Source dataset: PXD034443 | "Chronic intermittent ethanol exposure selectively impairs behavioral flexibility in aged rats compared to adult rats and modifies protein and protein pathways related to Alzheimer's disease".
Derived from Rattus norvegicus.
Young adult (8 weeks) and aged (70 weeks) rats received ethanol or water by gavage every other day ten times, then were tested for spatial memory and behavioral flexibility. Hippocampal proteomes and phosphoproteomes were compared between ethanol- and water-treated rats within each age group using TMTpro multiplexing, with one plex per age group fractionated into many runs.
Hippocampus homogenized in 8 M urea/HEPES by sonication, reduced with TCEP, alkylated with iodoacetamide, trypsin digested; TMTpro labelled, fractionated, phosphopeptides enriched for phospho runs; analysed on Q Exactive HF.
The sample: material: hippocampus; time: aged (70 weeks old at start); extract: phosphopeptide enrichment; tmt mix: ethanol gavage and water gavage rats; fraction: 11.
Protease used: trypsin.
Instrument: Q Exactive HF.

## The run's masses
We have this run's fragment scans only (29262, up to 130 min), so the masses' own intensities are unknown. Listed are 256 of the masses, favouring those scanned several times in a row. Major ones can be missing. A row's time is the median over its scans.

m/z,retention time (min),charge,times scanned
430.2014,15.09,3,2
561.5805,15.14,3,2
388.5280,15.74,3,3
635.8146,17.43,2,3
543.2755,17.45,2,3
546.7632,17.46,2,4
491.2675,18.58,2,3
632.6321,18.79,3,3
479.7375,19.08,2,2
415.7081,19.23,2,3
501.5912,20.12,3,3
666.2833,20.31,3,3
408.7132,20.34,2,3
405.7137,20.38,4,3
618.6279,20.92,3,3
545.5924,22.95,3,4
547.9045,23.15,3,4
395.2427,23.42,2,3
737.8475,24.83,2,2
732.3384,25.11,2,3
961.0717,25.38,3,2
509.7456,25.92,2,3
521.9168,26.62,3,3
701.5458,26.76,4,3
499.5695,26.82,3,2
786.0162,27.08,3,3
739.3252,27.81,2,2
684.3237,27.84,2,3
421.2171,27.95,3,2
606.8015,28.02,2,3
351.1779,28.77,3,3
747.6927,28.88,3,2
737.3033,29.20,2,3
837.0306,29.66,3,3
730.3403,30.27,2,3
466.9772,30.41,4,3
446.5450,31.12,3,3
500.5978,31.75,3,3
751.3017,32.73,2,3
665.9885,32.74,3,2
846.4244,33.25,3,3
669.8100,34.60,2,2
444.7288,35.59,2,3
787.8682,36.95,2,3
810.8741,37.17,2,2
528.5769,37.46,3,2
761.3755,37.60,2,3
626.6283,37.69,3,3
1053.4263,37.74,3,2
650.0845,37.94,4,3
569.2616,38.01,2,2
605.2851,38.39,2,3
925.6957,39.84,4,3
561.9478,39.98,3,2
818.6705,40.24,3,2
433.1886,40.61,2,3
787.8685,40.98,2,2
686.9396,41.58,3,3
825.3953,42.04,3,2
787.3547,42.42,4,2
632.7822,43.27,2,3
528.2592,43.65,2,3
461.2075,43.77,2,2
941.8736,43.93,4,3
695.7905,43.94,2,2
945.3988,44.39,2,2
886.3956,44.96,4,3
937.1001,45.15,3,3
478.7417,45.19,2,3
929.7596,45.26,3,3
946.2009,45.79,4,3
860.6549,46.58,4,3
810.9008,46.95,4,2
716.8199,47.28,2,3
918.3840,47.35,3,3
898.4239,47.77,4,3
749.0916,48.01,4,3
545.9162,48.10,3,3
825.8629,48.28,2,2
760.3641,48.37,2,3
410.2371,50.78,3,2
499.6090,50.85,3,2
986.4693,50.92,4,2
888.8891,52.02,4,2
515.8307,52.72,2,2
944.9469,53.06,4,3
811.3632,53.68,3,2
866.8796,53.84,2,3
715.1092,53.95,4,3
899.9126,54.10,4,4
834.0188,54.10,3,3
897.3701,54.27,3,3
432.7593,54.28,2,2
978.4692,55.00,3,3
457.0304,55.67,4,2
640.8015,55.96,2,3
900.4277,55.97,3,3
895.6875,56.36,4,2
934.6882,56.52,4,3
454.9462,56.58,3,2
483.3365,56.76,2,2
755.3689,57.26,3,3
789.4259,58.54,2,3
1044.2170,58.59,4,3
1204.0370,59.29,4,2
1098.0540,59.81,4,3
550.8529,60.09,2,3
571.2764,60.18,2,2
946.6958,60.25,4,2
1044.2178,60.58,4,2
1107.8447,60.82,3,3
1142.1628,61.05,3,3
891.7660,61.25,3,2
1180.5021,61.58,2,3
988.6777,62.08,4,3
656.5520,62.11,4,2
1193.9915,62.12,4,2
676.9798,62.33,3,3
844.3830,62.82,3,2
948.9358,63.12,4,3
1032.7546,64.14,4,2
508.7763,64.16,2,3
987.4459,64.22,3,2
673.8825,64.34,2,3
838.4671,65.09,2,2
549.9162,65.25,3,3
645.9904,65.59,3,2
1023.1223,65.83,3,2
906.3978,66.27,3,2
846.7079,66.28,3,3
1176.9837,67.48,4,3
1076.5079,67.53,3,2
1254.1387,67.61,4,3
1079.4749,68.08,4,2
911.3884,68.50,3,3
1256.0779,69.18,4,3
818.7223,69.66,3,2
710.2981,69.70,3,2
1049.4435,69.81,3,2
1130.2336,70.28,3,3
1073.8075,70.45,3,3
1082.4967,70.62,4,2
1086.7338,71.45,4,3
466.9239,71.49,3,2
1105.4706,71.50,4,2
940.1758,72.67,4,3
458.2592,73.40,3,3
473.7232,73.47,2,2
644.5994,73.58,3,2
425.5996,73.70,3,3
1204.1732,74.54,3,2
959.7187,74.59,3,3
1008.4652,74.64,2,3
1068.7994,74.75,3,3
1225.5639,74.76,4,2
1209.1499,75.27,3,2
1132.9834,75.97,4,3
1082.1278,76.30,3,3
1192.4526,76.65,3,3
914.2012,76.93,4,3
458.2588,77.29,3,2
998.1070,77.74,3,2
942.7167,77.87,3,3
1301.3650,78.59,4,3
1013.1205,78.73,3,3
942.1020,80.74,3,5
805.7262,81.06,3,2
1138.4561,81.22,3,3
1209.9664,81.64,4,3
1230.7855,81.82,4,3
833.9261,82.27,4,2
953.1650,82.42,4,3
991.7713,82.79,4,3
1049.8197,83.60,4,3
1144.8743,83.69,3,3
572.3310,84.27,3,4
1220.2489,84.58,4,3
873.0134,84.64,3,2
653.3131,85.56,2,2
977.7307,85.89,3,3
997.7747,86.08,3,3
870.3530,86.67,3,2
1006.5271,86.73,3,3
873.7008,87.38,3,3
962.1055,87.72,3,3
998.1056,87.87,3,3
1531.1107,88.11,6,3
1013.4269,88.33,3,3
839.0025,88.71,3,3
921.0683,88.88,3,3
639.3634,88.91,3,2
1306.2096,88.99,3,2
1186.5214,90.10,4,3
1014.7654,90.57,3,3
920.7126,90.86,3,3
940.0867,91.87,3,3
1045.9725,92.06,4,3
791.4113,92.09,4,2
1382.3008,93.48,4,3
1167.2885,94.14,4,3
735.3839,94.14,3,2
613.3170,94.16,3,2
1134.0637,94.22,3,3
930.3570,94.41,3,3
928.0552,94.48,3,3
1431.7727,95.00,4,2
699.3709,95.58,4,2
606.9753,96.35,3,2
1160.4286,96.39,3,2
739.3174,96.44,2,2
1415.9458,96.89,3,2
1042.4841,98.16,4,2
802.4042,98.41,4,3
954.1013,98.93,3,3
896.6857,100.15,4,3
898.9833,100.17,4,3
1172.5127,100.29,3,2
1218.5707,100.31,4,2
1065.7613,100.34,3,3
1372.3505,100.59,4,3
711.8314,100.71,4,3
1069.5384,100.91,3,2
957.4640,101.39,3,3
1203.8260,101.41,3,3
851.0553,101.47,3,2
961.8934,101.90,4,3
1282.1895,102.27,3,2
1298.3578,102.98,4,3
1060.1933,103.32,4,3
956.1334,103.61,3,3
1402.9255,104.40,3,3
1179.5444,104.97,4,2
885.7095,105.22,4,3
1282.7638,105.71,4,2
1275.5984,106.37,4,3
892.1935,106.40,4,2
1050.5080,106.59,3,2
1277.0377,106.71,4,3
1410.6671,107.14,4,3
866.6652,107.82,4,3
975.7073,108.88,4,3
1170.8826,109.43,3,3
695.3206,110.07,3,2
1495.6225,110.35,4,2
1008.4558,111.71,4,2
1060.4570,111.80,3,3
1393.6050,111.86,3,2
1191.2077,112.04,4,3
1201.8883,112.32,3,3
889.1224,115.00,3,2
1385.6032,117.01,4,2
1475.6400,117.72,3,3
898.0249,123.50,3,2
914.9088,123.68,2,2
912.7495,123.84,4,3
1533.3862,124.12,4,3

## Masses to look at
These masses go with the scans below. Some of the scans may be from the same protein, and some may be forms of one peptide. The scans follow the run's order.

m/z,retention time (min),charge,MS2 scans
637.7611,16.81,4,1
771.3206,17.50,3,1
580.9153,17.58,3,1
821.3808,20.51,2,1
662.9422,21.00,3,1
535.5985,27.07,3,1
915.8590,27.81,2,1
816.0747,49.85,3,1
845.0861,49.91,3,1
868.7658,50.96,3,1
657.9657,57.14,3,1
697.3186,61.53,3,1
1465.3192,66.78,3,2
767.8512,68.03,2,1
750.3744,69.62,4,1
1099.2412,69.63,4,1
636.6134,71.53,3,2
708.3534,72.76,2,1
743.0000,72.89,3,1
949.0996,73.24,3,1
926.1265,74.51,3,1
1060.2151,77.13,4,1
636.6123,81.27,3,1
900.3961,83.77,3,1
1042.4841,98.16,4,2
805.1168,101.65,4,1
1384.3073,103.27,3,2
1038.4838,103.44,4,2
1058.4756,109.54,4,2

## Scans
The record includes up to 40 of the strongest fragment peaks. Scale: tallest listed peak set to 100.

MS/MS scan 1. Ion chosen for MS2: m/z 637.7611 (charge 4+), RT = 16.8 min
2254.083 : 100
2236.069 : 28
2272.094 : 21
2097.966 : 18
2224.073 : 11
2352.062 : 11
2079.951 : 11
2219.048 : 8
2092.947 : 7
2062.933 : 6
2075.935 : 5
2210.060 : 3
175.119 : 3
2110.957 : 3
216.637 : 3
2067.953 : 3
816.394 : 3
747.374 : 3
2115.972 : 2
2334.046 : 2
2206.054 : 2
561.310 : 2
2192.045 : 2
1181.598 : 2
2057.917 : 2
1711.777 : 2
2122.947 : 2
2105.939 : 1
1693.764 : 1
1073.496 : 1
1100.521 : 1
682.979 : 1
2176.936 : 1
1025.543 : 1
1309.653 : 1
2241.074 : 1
Best candidate: [TMTpro]-T[Phospho]HSREQSS[Phospho]QES[Phospho]GEETRR
Conf.: 25%
Other candidates: [TMTpro]-T[Phospho]HSREQS[Phospho]SQES[Phospho]GEETRR (25%); [TMTpro]-THS[Phospho]REQSS[Phospho]QES[Phospho]GEETRR (15%); [TMTpro]-THS[Phospho]REQS[Phospho]SQES[Phospho]GEETRR (10%); other (25%)
The site of the modification is ambiguous.
Marked peaks (best match):
175.119  y1
216.637  y3++
561.310  y4
747.374  y6
816.394  y7-H3PO4
1073.496  y9-H3PO4
1025.543  b6-H3PO4

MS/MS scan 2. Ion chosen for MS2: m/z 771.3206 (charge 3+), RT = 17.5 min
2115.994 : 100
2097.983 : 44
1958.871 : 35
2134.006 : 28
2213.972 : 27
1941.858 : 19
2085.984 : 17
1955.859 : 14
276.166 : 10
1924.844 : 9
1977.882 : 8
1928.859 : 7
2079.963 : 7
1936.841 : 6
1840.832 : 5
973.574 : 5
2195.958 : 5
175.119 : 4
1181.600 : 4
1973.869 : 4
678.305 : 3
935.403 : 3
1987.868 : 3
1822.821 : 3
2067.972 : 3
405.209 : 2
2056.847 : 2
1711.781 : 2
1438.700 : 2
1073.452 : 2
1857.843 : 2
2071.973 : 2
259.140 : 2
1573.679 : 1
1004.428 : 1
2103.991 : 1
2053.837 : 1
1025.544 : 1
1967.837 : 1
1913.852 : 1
Best candidate: [TMTpro]-T[Phospho]HSREQSS[Phospho]QESGEETR
Conf.: 40%
Other candidates: [TMTpro]-THS[Phospho]REQSS[Phospho]QESGEETR (20%); [TMTpro]-THSREQS[Phospho]S[Phospho]QESGEETR (15%); [TMTpro]-T[Phospho]HSREQS[Phospho]SQESGEETR (10%); other (15%)
The site of the modification is ambiguous.
Marked peaks (best match):
175.119  y1
276.166  y2
405.209  y3
678.305  y6
935.403  y8
259.140  y2-NH3
1004.428  y9-H3PO4
1025.544  b6-H3PO4

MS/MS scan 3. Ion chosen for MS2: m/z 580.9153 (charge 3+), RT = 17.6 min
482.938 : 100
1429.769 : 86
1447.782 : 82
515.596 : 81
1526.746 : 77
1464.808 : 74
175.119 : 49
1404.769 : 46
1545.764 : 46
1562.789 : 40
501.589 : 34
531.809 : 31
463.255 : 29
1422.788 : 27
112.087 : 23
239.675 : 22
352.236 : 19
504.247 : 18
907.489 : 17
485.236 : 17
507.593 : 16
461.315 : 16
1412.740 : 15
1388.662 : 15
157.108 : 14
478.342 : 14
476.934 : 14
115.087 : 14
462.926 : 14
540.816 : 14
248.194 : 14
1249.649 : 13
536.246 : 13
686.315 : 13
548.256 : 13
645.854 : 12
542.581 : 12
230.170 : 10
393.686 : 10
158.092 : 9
Best candidate: no reliable match

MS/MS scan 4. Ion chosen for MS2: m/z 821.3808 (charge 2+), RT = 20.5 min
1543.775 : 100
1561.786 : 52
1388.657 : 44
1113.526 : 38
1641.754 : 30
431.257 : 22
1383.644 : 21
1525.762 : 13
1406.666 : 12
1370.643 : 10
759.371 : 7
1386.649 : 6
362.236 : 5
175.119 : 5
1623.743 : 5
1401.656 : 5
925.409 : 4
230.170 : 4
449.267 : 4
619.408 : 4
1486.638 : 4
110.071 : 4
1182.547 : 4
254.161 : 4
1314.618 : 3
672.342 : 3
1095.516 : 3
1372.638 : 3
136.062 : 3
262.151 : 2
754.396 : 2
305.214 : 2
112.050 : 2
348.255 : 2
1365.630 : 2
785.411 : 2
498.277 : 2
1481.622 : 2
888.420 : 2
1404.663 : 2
Best candidate: [TMTpro]-GS[Phospho]PQESSSHVSR
Conf.: 99%
Marked peaks:
175.119  y1
262.151  y2
498.277  y4
672.342  y6
759.371  y7
888.420  y8
1113.526  y10
362.236  b1
1095.516  y10-H2O
1182.547  y11-H3PO4
431.257  b2-H3PO4
785.411  b5-H3PO4
1641.754  parent
110.071  immonium H
305.214  tag ion

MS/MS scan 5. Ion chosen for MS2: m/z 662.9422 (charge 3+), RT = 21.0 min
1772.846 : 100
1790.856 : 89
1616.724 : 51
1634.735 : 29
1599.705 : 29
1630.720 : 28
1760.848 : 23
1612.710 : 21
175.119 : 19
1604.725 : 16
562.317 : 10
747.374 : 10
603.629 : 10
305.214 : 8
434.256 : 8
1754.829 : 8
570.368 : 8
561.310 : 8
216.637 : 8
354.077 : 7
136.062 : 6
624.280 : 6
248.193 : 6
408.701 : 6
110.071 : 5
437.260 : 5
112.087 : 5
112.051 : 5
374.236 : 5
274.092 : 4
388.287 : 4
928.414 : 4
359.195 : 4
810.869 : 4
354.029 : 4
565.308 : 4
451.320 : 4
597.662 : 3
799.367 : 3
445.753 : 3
Best candidate: [TMTpro]-EQS[Phospho]SQES[Phospho]GEETRR
Conf.: 50%
Other candidates: [TMTpro]-EQSS[Phospho]QES[Phospho]GEETRR (35%)
The site of the modification is ambiguous.
Marked peaks (best match):
175.119  y1
216.637  y3++
561.310  y4
747.374  y6
434.256  b1
562.317  b2
408.701  y7-H3PO4++
112.087  immonium R-NH3
305.214  tag ion

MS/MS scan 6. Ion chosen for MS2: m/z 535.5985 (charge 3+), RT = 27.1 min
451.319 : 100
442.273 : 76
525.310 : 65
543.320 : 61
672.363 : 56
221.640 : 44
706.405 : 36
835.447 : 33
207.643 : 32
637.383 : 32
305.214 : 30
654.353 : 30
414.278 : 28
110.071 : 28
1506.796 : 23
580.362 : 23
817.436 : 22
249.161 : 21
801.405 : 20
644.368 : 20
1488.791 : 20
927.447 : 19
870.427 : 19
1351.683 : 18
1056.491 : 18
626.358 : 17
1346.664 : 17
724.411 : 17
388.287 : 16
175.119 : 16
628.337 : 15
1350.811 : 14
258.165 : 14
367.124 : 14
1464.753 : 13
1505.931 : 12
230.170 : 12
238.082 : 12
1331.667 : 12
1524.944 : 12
Best candidate: [TMTpro]-HTEES[Phospho]GEK[TMTpro]
Conf.: 98%
Marked peaks:
451.319  y1
580.362  y2
637.383  y3
442.273  b1
221.640  b1++
543.320  b2
672.363  b3
801.405  b4
706.405  y4-H3PO4
835.447  y5-H3PO4
525.310  b2-H2O
654.353  b3-H2O
870.427  b5-H3PO4
927.447  b6-H3PO4
1056.491  b7-H3PO4
414.278  a1
644.368  a3
110.071  immonium H
305.214  tag ion

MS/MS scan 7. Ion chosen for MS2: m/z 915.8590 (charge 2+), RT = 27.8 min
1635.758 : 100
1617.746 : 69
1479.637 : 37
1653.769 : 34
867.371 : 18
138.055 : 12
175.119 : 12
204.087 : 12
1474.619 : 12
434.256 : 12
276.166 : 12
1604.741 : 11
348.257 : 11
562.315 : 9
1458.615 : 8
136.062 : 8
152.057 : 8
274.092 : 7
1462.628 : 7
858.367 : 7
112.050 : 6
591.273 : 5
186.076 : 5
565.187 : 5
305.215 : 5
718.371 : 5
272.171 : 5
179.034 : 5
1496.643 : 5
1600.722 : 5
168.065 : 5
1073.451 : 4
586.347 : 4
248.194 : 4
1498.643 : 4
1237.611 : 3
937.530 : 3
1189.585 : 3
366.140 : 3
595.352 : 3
Best candidate: [TMTpro]-EQSS[Phospho]QES[Phospho]GEETR
Conf.: 45%
Other candidates: [TMTpro]-EQS[Phospho]SQES[Phospho]GEETR (45%)
The site of the modification is ambiguous.
Marked peaks (best match):
175.119  y1
276.166  y2
591.273  y5
434.256  b1
562.315  b2
1073.451  b6
718.371  b4-H3PO4
305.215  tag ion

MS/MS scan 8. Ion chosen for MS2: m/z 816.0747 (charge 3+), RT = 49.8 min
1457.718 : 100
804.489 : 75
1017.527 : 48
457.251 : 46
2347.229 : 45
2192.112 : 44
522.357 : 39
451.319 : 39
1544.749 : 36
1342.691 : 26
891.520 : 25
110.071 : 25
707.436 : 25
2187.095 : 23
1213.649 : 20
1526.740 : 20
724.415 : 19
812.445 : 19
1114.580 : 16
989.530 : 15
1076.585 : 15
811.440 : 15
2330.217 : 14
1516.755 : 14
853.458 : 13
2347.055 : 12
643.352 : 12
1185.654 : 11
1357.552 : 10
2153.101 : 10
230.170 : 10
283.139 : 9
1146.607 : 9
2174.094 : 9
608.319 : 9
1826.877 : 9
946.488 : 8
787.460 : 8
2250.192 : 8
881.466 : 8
Best candidate: [TMTpro]-SREET[Phospho]GAPVEDSPGQAK[TMTpro]
Conf.: 80%
Other candidates: [TMTpro]-S[Phospho]REETGAPVEDSPGQAK[TMTpro] (15%)
The site of the modification is ambiguous.
Marked peaks (best match):
451.319  y1
522.357  y2
707.436  y4
804.489  y5
891.520  y6
787.460  y5-NH3
989.530  y7-NH3
946.488  b6-H3PO4
1017.527  b7-H3PO4
1114.580  b8-H3PO4
1213.649  b9-H3PO4
1342.691  b10-H3PO4
1457.718  b11-H3PO4
1544.749  b12-H3PO4
1826.877  b15-H3PO4
283.139  int PGQ

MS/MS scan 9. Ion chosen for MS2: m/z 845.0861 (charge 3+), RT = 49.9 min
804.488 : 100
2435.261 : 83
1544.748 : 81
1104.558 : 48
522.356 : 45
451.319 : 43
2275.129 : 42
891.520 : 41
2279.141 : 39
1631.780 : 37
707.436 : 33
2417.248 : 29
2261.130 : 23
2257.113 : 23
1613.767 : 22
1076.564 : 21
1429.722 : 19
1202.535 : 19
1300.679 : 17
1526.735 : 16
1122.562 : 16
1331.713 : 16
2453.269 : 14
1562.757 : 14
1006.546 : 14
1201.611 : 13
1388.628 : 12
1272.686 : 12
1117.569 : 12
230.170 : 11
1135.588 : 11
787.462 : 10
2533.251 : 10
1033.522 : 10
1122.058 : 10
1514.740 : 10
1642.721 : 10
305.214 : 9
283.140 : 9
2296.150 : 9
Best candidate: [TMTpro]-SSREET[Phospho]GAPVEDSPGQAK[TMTpro]
Conf.: 45%
Other candidates: [TMTpro]-SS[Phospho]REETGAPVEDSPGQAK[TMTpro] (40%); [TMTpro]-S[Phospho]SREETGAPVEDSPGQAK[TMTpro] (10%)
The site of the modification is ambiguous.
Marked peaks (best match):
451.319  y1
522.356  y2
707.436  y4
804.488  y5
891.520  y6
1006.546  y7
1135.588  y8
1331.713  y10
1202.535  b8
1642.721  b12
787.462  y5-NH3
1117.569  y8-H2O
1033.522  b7-H3PO4
1104.558  b8-H3PO4
1201.611  b9-H3PO4
1300.679  b10-H3PO4
1429.722  b11-H3PO4
1544.748  b12-H3PO4
1631.780  b13-H3PO4
2533.251  parent
283.140  int PGQ
305.214  tag ion

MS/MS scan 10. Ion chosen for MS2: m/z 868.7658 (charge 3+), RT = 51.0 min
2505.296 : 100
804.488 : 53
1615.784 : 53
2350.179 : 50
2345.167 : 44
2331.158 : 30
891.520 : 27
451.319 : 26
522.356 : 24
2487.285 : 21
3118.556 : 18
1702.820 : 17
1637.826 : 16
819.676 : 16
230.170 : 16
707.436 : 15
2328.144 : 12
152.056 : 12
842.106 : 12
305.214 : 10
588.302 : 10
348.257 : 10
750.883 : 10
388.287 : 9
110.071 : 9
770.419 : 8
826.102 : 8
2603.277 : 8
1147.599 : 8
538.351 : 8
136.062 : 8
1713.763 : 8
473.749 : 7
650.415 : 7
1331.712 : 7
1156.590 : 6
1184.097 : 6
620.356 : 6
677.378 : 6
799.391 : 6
Best candidate: [TMTpro]-AS[Phospho]SREETGAPVEDSPGQAK[TMTpro]
Conf.: 50%
Other candidates: [TMTpro]-ASS[Phospho]REETGAPVEDSPGQAK[TMTpro] (50%)
The site of the modification is ambiguous.
Marked peaks (best match):
451.319  y1
522.356  y2
650.415  y3
707.436  y4
804.488  y5
891.520  y6
1331.712  y10
1713.763  b13
473.749  b6-H3PO4++
588.302  b9-H3PO4++
750.883  b12-H3PO4++
1615.784  b13-H3PO4
1702.820  b14-H3PO4
348.257  a1
305.214  tag ion

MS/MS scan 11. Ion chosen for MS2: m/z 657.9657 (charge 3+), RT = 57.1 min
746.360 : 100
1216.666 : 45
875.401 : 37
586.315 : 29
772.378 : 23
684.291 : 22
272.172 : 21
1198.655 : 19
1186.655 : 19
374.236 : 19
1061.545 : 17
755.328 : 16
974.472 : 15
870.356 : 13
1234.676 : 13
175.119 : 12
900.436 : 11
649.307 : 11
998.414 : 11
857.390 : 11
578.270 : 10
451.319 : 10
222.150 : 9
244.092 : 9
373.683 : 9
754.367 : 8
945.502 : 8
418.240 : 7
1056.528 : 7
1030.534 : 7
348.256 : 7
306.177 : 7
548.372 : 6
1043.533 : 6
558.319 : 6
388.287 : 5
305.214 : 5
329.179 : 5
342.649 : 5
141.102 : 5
Best candidate: [TMTpro]-S[Phospho]PDADQVEPAC[Carbamidomethyl]GVSR
Conf.: 99%
Marked peaks:
175.119  y1
418.240  y4
578.270  y5
649.307  y6
746.360  y7
373.683  y7++
875.401  y8
974.472  y9
684.291  b3
755.328  b4
870.356  b5
998.414  b6
857.390  y8-H2O
586.315  b3-H3PO4
772.378  b5-H3PO4
900.436  b6-H3PO4
244.092  int DQ
305.214  tag ion

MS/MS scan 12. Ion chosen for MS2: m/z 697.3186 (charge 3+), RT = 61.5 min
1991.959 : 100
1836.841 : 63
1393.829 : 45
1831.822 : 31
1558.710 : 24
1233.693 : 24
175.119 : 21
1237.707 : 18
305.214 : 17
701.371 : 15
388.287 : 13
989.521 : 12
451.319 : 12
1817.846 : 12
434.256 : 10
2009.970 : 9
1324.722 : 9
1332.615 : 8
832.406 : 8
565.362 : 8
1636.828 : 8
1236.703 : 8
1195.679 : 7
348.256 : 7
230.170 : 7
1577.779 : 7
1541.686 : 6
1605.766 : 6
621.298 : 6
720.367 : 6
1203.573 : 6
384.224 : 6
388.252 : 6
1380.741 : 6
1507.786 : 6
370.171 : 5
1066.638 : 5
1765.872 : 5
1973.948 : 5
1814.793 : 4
Best candidate: [TMTpro]-EPEES[Phospho]REEVSFPDR
Conf.: 99%
Marked peaks:
175.119  y1
621.298  y5
720.367  y6
434.256  b1
370.171  y3-NH3
1203.573  y10-H3PO4
1332.615  y11-H3PO4
1558.710  y13-H3PO4
1605.766  b11-H3PO4
1817.846  b13-H3PO4
305.214  tag ion

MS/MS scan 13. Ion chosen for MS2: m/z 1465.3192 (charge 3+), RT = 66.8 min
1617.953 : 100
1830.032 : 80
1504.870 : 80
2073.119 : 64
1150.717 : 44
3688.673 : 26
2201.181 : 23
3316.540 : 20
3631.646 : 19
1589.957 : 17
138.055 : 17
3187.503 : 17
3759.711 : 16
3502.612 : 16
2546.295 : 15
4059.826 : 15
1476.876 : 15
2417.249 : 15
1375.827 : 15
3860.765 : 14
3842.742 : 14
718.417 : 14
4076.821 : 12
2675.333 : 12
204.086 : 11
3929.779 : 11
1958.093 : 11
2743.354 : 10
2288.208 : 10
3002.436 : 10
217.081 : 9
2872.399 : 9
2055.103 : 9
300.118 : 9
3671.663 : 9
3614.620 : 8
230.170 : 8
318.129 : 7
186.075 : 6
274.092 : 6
Best candidate: [TMTpro]-RQEK[TMTpro]PQELPDQDQSEEES[Phospho]EEGEEGEEGATSEVT
Conf.: 40%
Other candidates: [TMTpro]-RQEK[TMTpro]PQELPDQDQSEEESEEGEEGEEGATS[Phospho]EVT (35%); [TMTpro]-RQEK[TMTpro]PQELPDQDQSEEESEEGEEGEEGAT[Phospho]SEVT (15%)
The site of the modification is ambiguous.
Marked peaks (best match):
718.417  b3
1150.717  b4
1375.827  b6
1504.870  b7
1617.953  b8
1830.032  b10
1958.093  b11
2073.119  b12
2201.181  b13
2288.208  b14
2417.249  b15
2546.295  b16
2675.333  b17
2055.103  b12-H2O
3002.436  b20-H3PO4
1476.876  a7
1589.957  a8
217.081  int SE
300.118  int TSE-H2O
318.129  int TSE

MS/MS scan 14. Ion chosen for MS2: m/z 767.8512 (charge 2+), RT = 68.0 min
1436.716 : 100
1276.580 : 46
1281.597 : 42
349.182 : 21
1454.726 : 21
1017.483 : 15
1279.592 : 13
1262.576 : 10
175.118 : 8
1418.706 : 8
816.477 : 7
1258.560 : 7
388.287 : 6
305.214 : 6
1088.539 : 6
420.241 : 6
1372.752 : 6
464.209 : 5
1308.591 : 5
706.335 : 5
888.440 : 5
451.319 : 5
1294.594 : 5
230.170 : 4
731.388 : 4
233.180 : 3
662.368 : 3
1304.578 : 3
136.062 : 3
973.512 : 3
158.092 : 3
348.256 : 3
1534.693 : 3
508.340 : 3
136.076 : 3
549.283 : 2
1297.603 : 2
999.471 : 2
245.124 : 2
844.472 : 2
Best candidate: [TMTpro]-DELS[Phospho]LEDSSR
Conf.: 99%
Marked peaks:
175.118  y1
349.182  y3
464.209  y4
706.335  y6
420.241  b1
549.283  b2
662.368  b3
158.092  y1-NH3
245.124  y2-NH3
888.440  y8-H3PO4
1017.483  y9-H3PO4
731.388  b4-H3PO4
844.472  b5-H3PO4
973.512  b6-H3PO4
1088.539  b7-H3PO4
1534.693  parent
305.214  tag ion

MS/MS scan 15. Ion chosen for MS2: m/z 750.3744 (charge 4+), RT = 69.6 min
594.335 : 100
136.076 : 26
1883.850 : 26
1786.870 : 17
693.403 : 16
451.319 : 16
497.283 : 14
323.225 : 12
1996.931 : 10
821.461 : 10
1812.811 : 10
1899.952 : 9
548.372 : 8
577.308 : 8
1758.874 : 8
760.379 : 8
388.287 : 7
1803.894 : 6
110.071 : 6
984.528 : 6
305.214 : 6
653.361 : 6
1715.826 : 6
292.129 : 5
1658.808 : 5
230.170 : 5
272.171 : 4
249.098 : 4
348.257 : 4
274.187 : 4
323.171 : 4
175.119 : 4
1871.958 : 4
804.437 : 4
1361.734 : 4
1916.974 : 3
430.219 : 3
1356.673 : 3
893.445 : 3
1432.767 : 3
Best candidate: [TMTpro]-QHSLPSS[Phospho]EHLGTDGALYQVPPQPR
Conf.: 25%
Other candidates: [TMTpro]-QHS[Phospho]LPSSEHLGTDGALYQVPPQPR (25%); [TMTpro]-QHSLPSSEHLGT[Phospho]DGALYQVPPQPR (20%); [TMTpro]-QHSLPS[Phospho]SEHLGTDGALYQVPPQPR (15%)
The site of the modification is ambiguous.
Marked peaks (best match):
175.119  y1
272.171  y2
497.283  y4
594.335  y5
693.403  y6
821.461  y7
984.528  y8
577.308  y5-NH3
804.437  y7-NH3
1812.811  b14-H2O
1803.894  b15-H3PO4
1883.850  b15-H2O
1916.974  b16-H3PO4
1996.931  b16-H2O
292.129  int YQ
323.171  int PPQ
110.071  immonium H
136.076  immonium Y
305.214  tag ion

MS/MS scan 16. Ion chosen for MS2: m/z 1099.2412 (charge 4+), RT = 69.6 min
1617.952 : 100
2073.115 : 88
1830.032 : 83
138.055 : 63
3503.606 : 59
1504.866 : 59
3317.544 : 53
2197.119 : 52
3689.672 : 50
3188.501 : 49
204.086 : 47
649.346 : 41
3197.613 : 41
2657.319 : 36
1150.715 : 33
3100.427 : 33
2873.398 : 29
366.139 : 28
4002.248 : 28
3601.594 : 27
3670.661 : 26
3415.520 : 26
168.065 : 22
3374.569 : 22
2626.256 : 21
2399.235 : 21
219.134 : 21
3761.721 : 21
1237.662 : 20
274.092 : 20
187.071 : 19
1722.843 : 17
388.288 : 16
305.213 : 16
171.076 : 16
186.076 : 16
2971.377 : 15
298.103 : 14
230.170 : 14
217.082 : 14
Best candidate: [TMTpro]-RQEK[TMTpro]PQELPDQDQS[Phospho]EEESEEGEEGEEGATSEVT
Conf.: 95%
Marked peaks:
219.134  y2
1150.715  b4
1504.866  b7
1617.952  b8
1830.032  b10
2073.115  b12
2626.256  b16
2971.377  b19
3100.427  b20
3415.520  b23
3601.594  b25
2399.235  b15-H3PO4
2657.319  b17-H3PO4
2873.398  b19-H3PO4
3188.501  b22-H3PO4
3317.544  b23-H3PO4
3374.569  b24-H3PO4
3503.606  b25-H3PO4
3689.672  b27-H3PO4
187.071  int EG
217.082  int ES
305.213  tag ion

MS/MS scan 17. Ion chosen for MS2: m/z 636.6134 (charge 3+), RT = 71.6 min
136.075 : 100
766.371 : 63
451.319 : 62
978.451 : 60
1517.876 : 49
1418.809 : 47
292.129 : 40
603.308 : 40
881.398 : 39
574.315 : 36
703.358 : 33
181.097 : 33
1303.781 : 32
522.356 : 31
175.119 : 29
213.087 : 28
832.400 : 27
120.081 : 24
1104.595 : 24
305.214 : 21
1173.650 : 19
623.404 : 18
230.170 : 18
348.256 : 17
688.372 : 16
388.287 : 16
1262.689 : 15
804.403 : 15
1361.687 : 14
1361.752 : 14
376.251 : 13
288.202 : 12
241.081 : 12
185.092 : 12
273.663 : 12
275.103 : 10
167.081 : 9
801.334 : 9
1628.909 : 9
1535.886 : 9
Best candidate: [TMTpro]-AS[Phospho]EEEPDYGEELR
Conf.: 99%
Marked peaks:
175.119  y1
288.202  y2
603.308  y5
766.371  y6
881.398  y7
978.451  y8
376.251  b1
801.334  b4
574.315  b3-H3PO4
703.358  b4-H3PO4
832.400  b5-H3PO4
348.256  a1
185.092  int PD-CO
213.087  int PD
136.075  immonium Y
305.214  tag ion

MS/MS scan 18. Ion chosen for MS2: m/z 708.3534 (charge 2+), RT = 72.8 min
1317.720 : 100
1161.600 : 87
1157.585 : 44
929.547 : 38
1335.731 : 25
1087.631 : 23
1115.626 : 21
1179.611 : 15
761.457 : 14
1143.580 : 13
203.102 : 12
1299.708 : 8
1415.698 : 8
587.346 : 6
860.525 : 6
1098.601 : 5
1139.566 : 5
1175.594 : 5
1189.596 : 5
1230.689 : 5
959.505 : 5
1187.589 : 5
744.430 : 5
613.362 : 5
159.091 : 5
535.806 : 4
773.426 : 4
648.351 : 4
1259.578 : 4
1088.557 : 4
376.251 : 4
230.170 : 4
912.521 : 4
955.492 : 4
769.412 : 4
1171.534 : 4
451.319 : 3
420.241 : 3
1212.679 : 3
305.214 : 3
Best candidate: [TMTpro]-ATQRVS[Phospho]WPS
Conf.: 98%
Marked peaks:
203.102  y2
376.251  b1
761.457  b4
860.525  b5
587.346  b3-H2O
744.430  b4-NH3
929.547  b6-H3PO4
1115.626  b7-H3PO4
1212.679  b8-H3PO4
1415.698  parent
159.091  immonium W
305.214  tag ion

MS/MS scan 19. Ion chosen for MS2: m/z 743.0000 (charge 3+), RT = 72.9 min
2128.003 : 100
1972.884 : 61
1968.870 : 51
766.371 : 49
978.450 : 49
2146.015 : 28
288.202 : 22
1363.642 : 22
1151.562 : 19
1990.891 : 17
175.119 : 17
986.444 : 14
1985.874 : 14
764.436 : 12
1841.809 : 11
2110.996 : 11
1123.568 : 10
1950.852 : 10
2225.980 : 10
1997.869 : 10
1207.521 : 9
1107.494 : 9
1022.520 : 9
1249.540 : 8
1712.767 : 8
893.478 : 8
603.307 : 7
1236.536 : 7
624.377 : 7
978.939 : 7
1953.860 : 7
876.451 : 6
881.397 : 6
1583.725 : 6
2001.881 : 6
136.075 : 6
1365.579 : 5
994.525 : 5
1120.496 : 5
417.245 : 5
Relative to scan 17, this peptide measures about 319.16 Da heavier. The peaks in common include scan 17's y1, y2, y5, y6, y7 and y8. Moved by the same mass: scan 17's b4 to 1120.496 (b6 here).
Best candidate: [TMTpro]-YRAS[Phospho]EEEPDYGEELR
Conf.: 99%
Marked peaks:
175.119  y1
288.202  y2
417.245  y3
603.307  y5
766.371  y6
881.397  y7
978.450  y8
1107.494  y9
1236.536  y10
1365.579  y11
624.377  b2
1120.496  b6
1249.540  b7
764.436  b4-H3PO4
893.478  b5-H3PO4
1022.520  b6-H3PO4
1151.562  b7-H3PO4
1363.642  b9-H3PO4
1583.725  b11-H3PO4
1712.767  b12-H3PO4
1841.809  b13-H3PO4
136.075  immonium Y

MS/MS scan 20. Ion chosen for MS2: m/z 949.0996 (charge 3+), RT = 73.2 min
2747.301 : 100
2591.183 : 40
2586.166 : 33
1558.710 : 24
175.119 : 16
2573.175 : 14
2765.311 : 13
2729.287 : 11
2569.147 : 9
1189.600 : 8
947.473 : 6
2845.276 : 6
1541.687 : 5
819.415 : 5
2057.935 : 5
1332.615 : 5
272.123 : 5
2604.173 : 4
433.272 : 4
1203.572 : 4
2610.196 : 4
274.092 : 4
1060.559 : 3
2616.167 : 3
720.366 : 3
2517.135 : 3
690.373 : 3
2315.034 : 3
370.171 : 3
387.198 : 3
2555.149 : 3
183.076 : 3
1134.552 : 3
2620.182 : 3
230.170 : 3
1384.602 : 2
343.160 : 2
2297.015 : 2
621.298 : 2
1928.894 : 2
Compared with scan 12, the neutral mass is about 755.34 Da heavier. The peaks in common include that scan's y1, y5 and y6. Shifted by that mass: that scan's b1 to 1189.600 (b7 here).
Best candidate: [TMTpro]-QQEEQLEPEES[Phospho]REEVSFPDR
Conf.: 99%
Marked peaks:
175.119  y1
387.198  y3
621.298  y5
720.366  y6
1134.552  y9
433.272  b1
690.373  b3
819.415  b4
947.473  b5
1060.559  b6
1189.600  b7
370.171  y3-NH3
1203.572  y10-H3PO4
1332.615  y11-H3PO4
1558.710  y13-H3PO4
1928.894  y16-H3PO4
2057.935  y17-H3PO4
2315.034  y19-H3PO4
2573.175  b19-H3PO4
2845.276  parent

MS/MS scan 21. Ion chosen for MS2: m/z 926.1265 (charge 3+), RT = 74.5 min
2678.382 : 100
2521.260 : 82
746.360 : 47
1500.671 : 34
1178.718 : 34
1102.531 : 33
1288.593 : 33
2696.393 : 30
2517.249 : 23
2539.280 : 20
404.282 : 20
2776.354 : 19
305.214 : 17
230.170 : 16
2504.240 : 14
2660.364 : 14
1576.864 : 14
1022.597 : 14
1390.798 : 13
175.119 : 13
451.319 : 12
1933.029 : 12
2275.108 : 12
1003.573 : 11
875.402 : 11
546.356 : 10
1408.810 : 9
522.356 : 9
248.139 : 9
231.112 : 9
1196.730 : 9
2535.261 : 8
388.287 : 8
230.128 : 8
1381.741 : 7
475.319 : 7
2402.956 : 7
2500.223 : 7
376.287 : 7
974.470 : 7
Compared with scan 11, this peptide measures about 804.48 Da heavier. Recurring here: scan 11's y1, y7, y8 and y9.
Best candidate: [TMTpro]-VAAMK[TMTpro]S[Phospho]PDADQVEPAC[Carbamidomethyl]GVSR
Conf.: 99%
Marked peaks:
175.119  y1
746.360  y7
875.402  y8
974.470  y9
1102.531  y10
1288.593  y12
1500.671  y14
404.282  b1
475.319  b2
546.356  b3
2275.108  y19-H3PO4
1178.718  b6-H3PO4
1390.798  b8-H3PO4
1576.864  b10-H3PO4
1933.029  b13-H3PO4
376.287  a1
2776.354  parent
305.214  tag ion

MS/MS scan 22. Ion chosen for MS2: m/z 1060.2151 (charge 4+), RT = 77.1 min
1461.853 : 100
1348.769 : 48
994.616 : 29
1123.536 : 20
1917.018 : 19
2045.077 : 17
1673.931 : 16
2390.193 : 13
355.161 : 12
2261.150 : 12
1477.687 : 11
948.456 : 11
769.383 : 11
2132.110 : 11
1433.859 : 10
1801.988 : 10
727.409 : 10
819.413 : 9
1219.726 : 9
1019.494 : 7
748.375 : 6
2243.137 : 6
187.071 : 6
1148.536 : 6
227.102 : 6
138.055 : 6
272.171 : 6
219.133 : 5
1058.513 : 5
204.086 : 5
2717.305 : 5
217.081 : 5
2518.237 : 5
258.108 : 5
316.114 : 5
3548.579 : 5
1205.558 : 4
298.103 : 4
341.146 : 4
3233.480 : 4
Compared with scan 16, this peptide measures about 156.10 Da lighter. The peaks in common include that scan's y2. Moved by the same mass: that scan's b4 to 994.616 (b3 here), b7 to 1348.769 (b6 here), b8 to 1461.853 (b7 here), b10 to 1673.931 (b9 here), b12 to 1917.018 (b11 here).
Best candidate: [TMTpro]-QEK[TMTpro]PQELPDQDQSEEES[Phospho]EEGEEGEEGATSEVT
Conf.: 55%
Other candidates: [TMTpro]-QEK[TMTpro]PQELPDQDQSEEESEEGEEGEEGATS[Phospho]EVT (20%); [TMTpro]-QEK[TMTpro]PQELPDQDQSEEESEEGEEGEEGAT[Phospho]SEVT (10%)
The site of the modification is ambiguous.
Marked peaks (best match):
219.133  y2
994.616  b3
1219.726  b5
1348.769  b6
1461.853  b7
1673.931  b9
1801.988  b10
1917.018  b11
2045.077  b12
2132.110  b13
2261.150  b14
2390.193  b15
2243.137  b14-H2O
2717.305  b18-H3PO4
1433.859  a7
187.071  int EG
217.081  int SE
258.108  int QE
298.103  int EEG-H2O
316.114  int EEG
341.146  int PDQ
355.161  int PQE

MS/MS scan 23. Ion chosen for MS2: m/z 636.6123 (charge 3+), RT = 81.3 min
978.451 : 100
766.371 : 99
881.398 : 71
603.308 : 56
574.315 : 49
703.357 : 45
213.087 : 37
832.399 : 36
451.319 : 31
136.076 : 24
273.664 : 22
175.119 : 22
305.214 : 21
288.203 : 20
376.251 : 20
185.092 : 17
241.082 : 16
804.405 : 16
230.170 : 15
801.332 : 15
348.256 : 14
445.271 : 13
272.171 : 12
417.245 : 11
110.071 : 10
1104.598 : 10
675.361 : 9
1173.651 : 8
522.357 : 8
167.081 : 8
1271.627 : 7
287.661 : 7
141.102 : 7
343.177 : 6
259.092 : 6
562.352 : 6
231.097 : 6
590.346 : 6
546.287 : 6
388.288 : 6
The same precursor as scan 17, but 10 min later. Recurring here: scan 17's b1, b4, y1, y2, y5, y6, y7 and y8.
Best candidate: [TMTpro]-AS[Phospho]EEEPDYGEELR
Conf.: 99%
Marked peaks:
175.119  y1
288.203  y2
417.245  y3
546.287  y4
603.308  y5
766.371  y6
881.398  y7
978.451  y8
376.251  b1
801.332  b4
445.271  b2-H3PO4
574.315  b3-H3PO4
703.357  b4-H3PO4
832.399  b5-H3PO4
348.256  a1
185.092  int PD-CO
213.087  int PD
231.097  int EE-CO
241.082  int EE-H2O
259.092  int EE
136.076  immonium Y
305.214  tag ion

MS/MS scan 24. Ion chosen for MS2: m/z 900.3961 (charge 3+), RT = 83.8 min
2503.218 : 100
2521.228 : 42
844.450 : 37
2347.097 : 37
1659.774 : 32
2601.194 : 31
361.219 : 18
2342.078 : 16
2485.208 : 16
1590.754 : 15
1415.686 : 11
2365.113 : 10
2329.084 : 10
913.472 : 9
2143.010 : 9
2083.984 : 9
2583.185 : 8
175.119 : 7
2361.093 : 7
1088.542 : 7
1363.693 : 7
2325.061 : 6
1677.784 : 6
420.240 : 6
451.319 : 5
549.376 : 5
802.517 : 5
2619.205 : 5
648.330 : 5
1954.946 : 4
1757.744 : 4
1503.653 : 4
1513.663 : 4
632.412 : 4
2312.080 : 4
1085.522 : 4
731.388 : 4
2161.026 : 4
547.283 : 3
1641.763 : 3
Against scan 14, this peptide measures about 1164.48 Da heavier. Shared peaks include scan 14's b1 and y1. Moved by the same mass: that scan's y3 to 1513.663 (y14 here).
Best candidate: [TMTpro]-DELS[Phospho]LEDSSRGDS[Phospho]PVTADVSR
Conf.: 98%
Marked peaks:
175.119  y1
361.219  y3
547.283  y5
648.330  y6
844.450  y8
1513.663  y14
1757.744  y16
420.240  b1
913.472  y9-H3PO4
1085.522  y11-H3PO4
1415.686  y14-H3PO4
731.388  b4-H3PO4
1088.542  b7-H3PO4
1590.754  b12-H3PO4

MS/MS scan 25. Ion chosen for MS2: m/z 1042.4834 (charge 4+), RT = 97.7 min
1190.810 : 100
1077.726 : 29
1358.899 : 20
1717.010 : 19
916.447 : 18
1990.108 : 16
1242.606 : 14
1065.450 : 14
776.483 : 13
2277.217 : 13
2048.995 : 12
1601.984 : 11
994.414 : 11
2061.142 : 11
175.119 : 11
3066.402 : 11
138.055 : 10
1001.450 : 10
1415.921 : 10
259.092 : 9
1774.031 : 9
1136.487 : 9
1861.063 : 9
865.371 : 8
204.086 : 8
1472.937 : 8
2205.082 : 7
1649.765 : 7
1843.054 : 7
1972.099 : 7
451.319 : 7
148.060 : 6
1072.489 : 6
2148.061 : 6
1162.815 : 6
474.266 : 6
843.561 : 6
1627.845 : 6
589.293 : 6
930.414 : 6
Best candidate: [TMTpro]-K[TMTpro]LGGLLPAGGEN[Deamidated]GSEATDVS[Phospho]DEDEAAEM[Oxidation]EDEAVR
Conf.: 90%
Marked peaks:
175.119  y1
474.266  y4
589.293  y5
865.371  y7
994.414  y8
1065.450  y9
1136.487  y10
1077.726  b5
1190.810  b6
1358.899  b8
1415.921  b9
1472.937  b10
1601.984  b11
1717.010  b12
1774.031  b13
1861.063  b14
1990.108  b15
2061.142  b16
2277.217  b18
930.414  y8-CH4SO
1001.450  y9-CH4SO
1072.489  y10-CH4SO
1843.054  b14-H2O
1972.099  b15-H2O
1162.815  a6

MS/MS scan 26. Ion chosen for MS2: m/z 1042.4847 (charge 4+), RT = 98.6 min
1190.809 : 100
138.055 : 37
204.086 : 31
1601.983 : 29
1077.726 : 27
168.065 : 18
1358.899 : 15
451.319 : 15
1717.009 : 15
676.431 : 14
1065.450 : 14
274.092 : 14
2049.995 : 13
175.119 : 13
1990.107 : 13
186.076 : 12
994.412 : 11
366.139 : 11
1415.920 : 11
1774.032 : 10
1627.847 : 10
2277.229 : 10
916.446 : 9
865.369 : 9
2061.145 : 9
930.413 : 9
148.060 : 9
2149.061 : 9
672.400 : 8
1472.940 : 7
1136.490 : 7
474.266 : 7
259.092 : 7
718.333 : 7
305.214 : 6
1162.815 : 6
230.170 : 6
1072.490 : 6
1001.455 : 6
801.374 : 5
The same precursor as scan 25. A modification may sit on another residue here, which would move the fragments between the two sites. Shared peaks include scan 25's b12, b13, y1, y4, y7, y8, y9 and y10.
Best candidate: [TMTpro]-K[TMTpro]LGGLLPAGGEN[Deamidated]GS[Phospho]EATDVSDEDEAAEM[Oxidation]EDEAVR
Conf.: 85%
Other candidates: other (15%)
Marked peaks:
175.119  y1
474.266  y4
718.333  y6
865.369  y7
994.412  y8
1065.450  y9
1136.490  y10
1077.726  b5
1190.809  b6
1358.899  b8
1415.920  b9
1472.940  b10
1601.983  b11
1717.009  b12
1774.032  b13
801.374  y7-CH4SO
930.413  y8-CH4SO
1001.455  y9-CH4SO
1072.490  y10-CH4SO
1162.815  a6
305.214  tag ion

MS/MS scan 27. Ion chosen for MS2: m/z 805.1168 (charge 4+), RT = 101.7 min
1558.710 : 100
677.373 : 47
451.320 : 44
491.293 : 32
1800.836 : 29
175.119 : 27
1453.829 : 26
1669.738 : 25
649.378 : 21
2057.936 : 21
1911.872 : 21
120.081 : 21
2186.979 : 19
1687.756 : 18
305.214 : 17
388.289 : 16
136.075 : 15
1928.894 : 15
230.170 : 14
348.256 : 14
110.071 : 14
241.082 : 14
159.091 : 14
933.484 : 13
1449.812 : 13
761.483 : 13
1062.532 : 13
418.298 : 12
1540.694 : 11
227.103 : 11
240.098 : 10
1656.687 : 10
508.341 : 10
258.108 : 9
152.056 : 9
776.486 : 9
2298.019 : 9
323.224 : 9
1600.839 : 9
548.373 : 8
Best candidate: [TMTpro]-WWQQEEQLEPEESREEVS[Phospho]FPDR
Conf.: 55%
Other candidates: [TMTpro]-WWQQEEQLEPEES[Phospho]REEVSFPDR (35%)
The site of the modification is ambiguous.
Marked peaks (best match):
175.119  y1
1656.687  y13
491.293  b1
677.373  b2
933.484  b4
1062.532  b5
1558.710  y13-H3PO4
1687.756  y14-H3PO4
1800.836  y15-H3PO4
1928.894  y16-H3PO4
2057.936  y17-H3PO4
2186.979  y18-H3PO4
649.378  a2
227.103  int EP
240.098  int QE-H2O
258.108  int QE
120.081  immonium F
159.091  immonium W
305.214  tag ion

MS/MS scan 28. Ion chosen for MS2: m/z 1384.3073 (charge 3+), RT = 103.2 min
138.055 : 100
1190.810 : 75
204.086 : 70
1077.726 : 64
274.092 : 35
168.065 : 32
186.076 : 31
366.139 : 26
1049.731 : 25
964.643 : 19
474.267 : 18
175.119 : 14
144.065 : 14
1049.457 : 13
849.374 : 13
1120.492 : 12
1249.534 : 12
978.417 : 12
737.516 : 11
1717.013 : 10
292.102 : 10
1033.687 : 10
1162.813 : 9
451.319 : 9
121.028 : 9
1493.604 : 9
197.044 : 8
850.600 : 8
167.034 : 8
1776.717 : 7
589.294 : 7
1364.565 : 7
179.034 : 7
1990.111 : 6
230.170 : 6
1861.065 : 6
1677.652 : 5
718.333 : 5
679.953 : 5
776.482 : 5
Against scan 25, this peptide measures about 16.00 Da lighter. Recurring here: that scan's b5, b6, b12, y1, y4 and y5. Moved by the same mass: scan 25's y7 to 849.374, y8 to 978.417, y9 to 1049.457, y10 to 1120.492.
Best candidate: [TMTpro]-K[TMTpro]LGGLLPAGGEN[Deamidated]GS[Phospho]EATDVSDEDEAAEMEDEAVR
Conf.: 75%
Other candidates: [TMTpro]-K[TMTpro]LGGLLPAGGENGSEATDVS[Phospho]DEDEAAEMEDEAVR picked at isotope +1 (10%)
Marked peaks (best match):
175.119  y1
474.267  y4
589.294  y5
718.333  y6
849.374  y7
978.417  y8
1049.457  y9
1120.492  y10
1249.534  y11
1364.565  y12
1493.604  y13
737.516  b1
850.600  b2
964.643  b4
1077.726  b5
1190.810  b6
679.953  b8++
1717.013  b12
1677.652  y15-H2O
1776.717  y16-H2O
1049.731  a5
1162.813  a6

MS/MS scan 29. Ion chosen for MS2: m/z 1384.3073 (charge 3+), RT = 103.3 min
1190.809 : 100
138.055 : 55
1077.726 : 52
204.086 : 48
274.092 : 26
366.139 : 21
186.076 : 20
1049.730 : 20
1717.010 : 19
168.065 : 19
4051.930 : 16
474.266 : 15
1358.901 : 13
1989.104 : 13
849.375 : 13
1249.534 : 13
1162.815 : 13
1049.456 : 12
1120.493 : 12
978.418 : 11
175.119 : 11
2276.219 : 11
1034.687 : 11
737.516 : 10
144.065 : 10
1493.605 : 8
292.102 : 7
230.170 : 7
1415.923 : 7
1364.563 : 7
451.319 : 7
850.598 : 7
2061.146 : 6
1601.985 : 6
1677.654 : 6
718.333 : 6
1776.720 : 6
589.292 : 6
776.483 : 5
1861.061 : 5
Against scan 25, the neutral mass is about 16.00 Da lighter. Recurring here: that scan's b9, b11, b12, b14, b16, y1, y4 and y5. Moved by the same mass: scan 25's y7 to 849.375, y8 to 978.418, y9 to 1049.456, y10 to 1120.493.
Best candidate: [TMTpro]-K[TMTpro]LGGLLPAGGEN[Deamidated]GSEATDVS[Phospho]DEDEAAEMEDEAVR
Conf.: 90%
Marked peaks:
175.119  y1
474.266  y4
589.292  y5
718.333  y6
849.375  y7
978.418  y8
1049.456  y9
1120.493  y10
1249.534  y11
1364.563  y12
1493.605  y13
737.516  b1
850.598  b2
1077.726  b5
1190.809  b6
1358.901  b8
1415.923  b9
1601.985  b11
1717.010  b12
1861.061  b14
2061.146  b16
1677.654  y15-H3PO4
1776.720  y16-H3PO4
1049.730  a5
1162.815  a6

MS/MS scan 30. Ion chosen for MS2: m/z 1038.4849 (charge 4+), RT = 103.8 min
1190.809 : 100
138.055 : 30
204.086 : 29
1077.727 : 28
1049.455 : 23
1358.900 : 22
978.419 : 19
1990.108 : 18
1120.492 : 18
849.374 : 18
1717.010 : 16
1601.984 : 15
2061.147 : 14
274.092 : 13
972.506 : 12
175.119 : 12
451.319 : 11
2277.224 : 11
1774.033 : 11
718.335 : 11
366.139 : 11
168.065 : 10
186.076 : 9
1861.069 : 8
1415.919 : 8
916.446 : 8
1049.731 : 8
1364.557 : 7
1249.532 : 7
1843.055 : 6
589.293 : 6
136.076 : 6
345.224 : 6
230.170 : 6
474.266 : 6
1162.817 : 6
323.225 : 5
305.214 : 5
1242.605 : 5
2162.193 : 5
Same neutral mass as scan 29, at another charge. A modification may sit on another residue here, which would move the fragments between the two sites. Recurring here: that scan's y5, y6, y7, y8, y9, y10, y11 and y12.
Best candidate: [TMTpro]-K[TMTpro]LGGLLPAGGEN[Deamidated]GS[Phospho]EATDVSDEDEAAEMEDEAVR
Conf.: 90%
Marked peaks:
175.119  y1
345.224  y3
474.266  y4
589.293  y5
718.335  y6
849.374  y7
978.419  y8
1049.455  y9
1120.492  y10
1249.532  y11
1364.557  y12
1077.727  b5
1190.809  b6
1358.900  b8
1415.919  b9
1601.984  b11
1717.010  b12
1774.033  b13
1843.055  b14-H3PO4
1049.731  a5
1162.817  a6
305.214  tag ion

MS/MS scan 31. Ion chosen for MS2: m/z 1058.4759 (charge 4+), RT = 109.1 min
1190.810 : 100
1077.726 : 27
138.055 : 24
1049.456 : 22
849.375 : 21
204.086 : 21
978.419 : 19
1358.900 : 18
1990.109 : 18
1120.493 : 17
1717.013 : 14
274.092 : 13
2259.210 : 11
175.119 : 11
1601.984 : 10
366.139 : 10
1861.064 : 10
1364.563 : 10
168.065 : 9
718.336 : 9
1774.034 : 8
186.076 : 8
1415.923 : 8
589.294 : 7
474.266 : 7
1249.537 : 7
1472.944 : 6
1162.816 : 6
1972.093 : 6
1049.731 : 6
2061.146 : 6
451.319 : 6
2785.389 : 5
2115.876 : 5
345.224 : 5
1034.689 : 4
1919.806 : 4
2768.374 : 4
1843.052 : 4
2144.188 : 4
Against scan 30, this peptide measures about 79.96 Da heavier. Recurring here: scan 30's y5, y6, y7, y8, y9, y10, y11 and y12.
Best candidate: [TMTpro]-K[TMTpro]LGGLLPAGGEN[Deamidated]GS[Phospho]EAT[Phospho]DVSDEDEAAEMEDEAVR
Conf.: 90%
Marked peaks:
175.119  y1
345.224  y3
474.266  y4
589.294  y5
718.336  y6
849.375  y7
978.419  y8
1049.456  y9
1120.493  y10
1249.537  y11
1364.563  y12
1077.726  b5
1190.810  b6
1358.900  b8
1415.923  b9
1472.944  b10
1601.984  b11
1717.013  b12
1774.034  b13
1843.052  b14-H3PO4
1972.093  b15-H3PO4
1049.731  a5
1162.816  a6

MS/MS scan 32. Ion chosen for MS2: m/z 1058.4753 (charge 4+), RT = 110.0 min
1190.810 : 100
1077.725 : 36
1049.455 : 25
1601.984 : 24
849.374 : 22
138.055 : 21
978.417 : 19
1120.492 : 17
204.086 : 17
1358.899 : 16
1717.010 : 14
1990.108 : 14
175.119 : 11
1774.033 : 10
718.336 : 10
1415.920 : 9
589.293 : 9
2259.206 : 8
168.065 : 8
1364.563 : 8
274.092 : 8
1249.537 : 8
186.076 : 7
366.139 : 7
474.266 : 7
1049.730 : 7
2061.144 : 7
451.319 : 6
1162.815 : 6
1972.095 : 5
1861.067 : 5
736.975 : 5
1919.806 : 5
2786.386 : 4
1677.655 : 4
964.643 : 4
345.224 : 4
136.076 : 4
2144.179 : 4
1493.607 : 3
Same precursor as scan 31. Shared peaks include scan 31's y5, y6, y7, y8, y9, y10, y11 and y12.
Best candidate: [TMTpro]-K[TMTpro]LGGLLPAGGEN[Deamidated]GS[Phospho]EAT[Phospho]DVSDEDEAAEMEDEAVR
Conf.: 90%
Marked peaks:
175.119  y1
345.224  y3
474.266  y4
589.293  y5
718.336  y6
849.374  y7
978.417  y8
1049.455  y9
1120.492  y10
1249.537  y11
1364.563  y12
1493.607  y13
964.643  b4
1077.725  b5
1190.810  b6
1358.899  b8
1415.920  b9
736.975  b10++
1601.984  b11
1717.010  b12
1774.033  b13
1677.655  y15-H2O
1972.095  b15-H3PO4
1049.730  a5
1162.815  a6

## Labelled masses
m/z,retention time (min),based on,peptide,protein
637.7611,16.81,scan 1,[TMTpro]-T[Phospho]HSREQSS[Phospho]QES[Phospho]GEETRR (only a guess),"Chgb, if the peptide is right"
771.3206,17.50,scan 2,[TMTpro]-T[Phospho]HSREQSS[Phospho]QESGEETR (only a guess),"Chgb, if the peptide is right"
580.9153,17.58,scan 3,unknown,-
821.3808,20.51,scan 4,[TMTpro]-GS[Phospho]PQESSSHVSR,Fam110b
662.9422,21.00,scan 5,[TMTpro]-EQS[Phospho]SQES[Phospho]GEETRR (site uncertain),Chgb
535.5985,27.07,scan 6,[TMTpro]-HTEES[Phospho]GEK[TMTpro],Chgb
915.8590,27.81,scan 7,[TMTpro]-EQSS[Phospho]QES[Phospho]GEETR (site uncertain),Chgb
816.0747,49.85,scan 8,[TMTpro]-SREET[Phospho]GAPVEDSPGQAK[TMTpro] (site uncertain),Chgb
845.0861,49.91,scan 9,[TMTpro]-SSREET[Phospho]GAPVEDSPGQAK[TMTpro] (site uncertain),Chgb
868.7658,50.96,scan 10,[TMTpro]-AS[Phospho]SREETGAPVEDSPGQAK[TMTpro] (site uncertain),Chgb
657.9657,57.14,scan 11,[TMTpro]-S[Phospho]PDADQVEPAC[Carbamidomethyl]GVSR,Fam110b
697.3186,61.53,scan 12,[TMTpro]-EPEES[Phospho]REEVSFPDR,Chgb
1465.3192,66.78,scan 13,[TMTpro]-RQEK[TMTpro]PQELPDQDQSEEES[Phospho]EEGEEGEEGATSEVT (site uncertain),Chgb
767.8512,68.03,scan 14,[TMTpro]-DELS[Phospho]LEDSSR,Stim2
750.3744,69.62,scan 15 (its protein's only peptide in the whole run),[TMTpro]-QHSLPSS[Phospho]EHLGTDGALYQVPPQPR (site uncertain),Nckipsd (rests on one peptide)
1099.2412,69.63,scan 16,[TMTpro]-RQEK[TMTpro]PQELPDQDQS[Phospho]EEESEEGEEGEEGATSEVT,Chgb
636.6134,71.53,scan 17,[TMTpro]-AS[Phospho]EEEPDYGEELR,Chgb
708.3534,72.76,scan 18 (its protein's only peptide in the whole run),[TMTpro]-ATQRVS[Phospho]WPS,Agap3 (rests on one peptide)
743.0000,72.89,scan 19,[TMTpro]-YRAS[Phospho]EEEPDYGEELR,Chgb
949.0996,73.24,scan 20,[TMTpro]-QQEEQLEPEES[Phospho]REEVSFPDR,Chgb
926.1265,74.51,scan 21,[TMTpro]-VAAMK[TMTpro]S[Phospho]PDADQVEPAC[Carbamidomethyl]GVSR,Fam110b
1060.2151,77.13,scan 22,[TMTpro]-QEK[TMTpro]PQELPDQDQSEEES[Phospho]EEGEEGEEGATSEVT (site uncertain),Chgb
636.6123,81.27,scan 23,[TMTpro]-AS[Phospho]EEEPDYGEELR,Chgb
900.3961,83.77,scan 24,[TMTpro]-DELS[Phospho]LEDSSRGDS[Phospho]PVTADVSR,Stim2
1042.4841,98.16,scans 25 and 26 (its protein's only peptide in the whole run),[TMTpro]-K[TMTpro]LGGLLPAGGEN[Deamidated]GSEATDVS[Phospho]DEDEAAEM[Oxidation]EDEAVR,Plcd1 (rests on one peptide)
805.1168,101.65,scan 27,[TMTpro]-WWQQEEQLEPEESREEVS[Phospho]FPDR (site uncertain),Chgb
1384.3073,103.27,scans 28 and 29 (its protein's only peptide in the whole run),[TMTpro]-K[TMTpro]LGGLLPAGGEN[Deamidated]GSEATDVS[Phospho]DEDEAAEMEDEAVR,Plcd1 (rests on one peptide)
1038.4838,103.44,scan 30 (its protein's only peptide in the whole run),[TMTpro]-K[TMTpro]LGGLLPAGGEN[Deamidated]GS[Phospho]EATDVSDEDEAAEMEDEAVR,Plcd1 (rests on one peptide)
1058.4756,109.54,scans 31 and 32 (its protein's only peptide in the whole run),[TMTpro]-K[TMTpro]LGGLLPAGGEN[Deamidated]GS[Phospho]EAT[Phospho]DVSDEDEAAEMEDEAVR,Plcd1 (rests on one peptide)

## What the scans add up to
- Scans 4, 11 and 21: 3 peptides of Protein FAM110B (Fam110b, Q5BJX5). These scans cover residues 171-182 and 229-248 of its 366 residues.
- Scans 5, 6, 7, 8, 9, 10, 12, 13, 16, 17, 19, 20, 22, 23 and 27: 13 peptides of Secretogranin-1 (Chgb, O35314). These scans cover residues 98-116, 186-193, 230-274, 330-344 and 478-499 of its 675 residues. Scans 1 and 2 may belong here too.
- Scans 14 and 24: 2 peptides of Stromal interaction molecule 2 (Stim2, A0A8I6A6S4). These scans cover residues 699-719 of its 817 residues.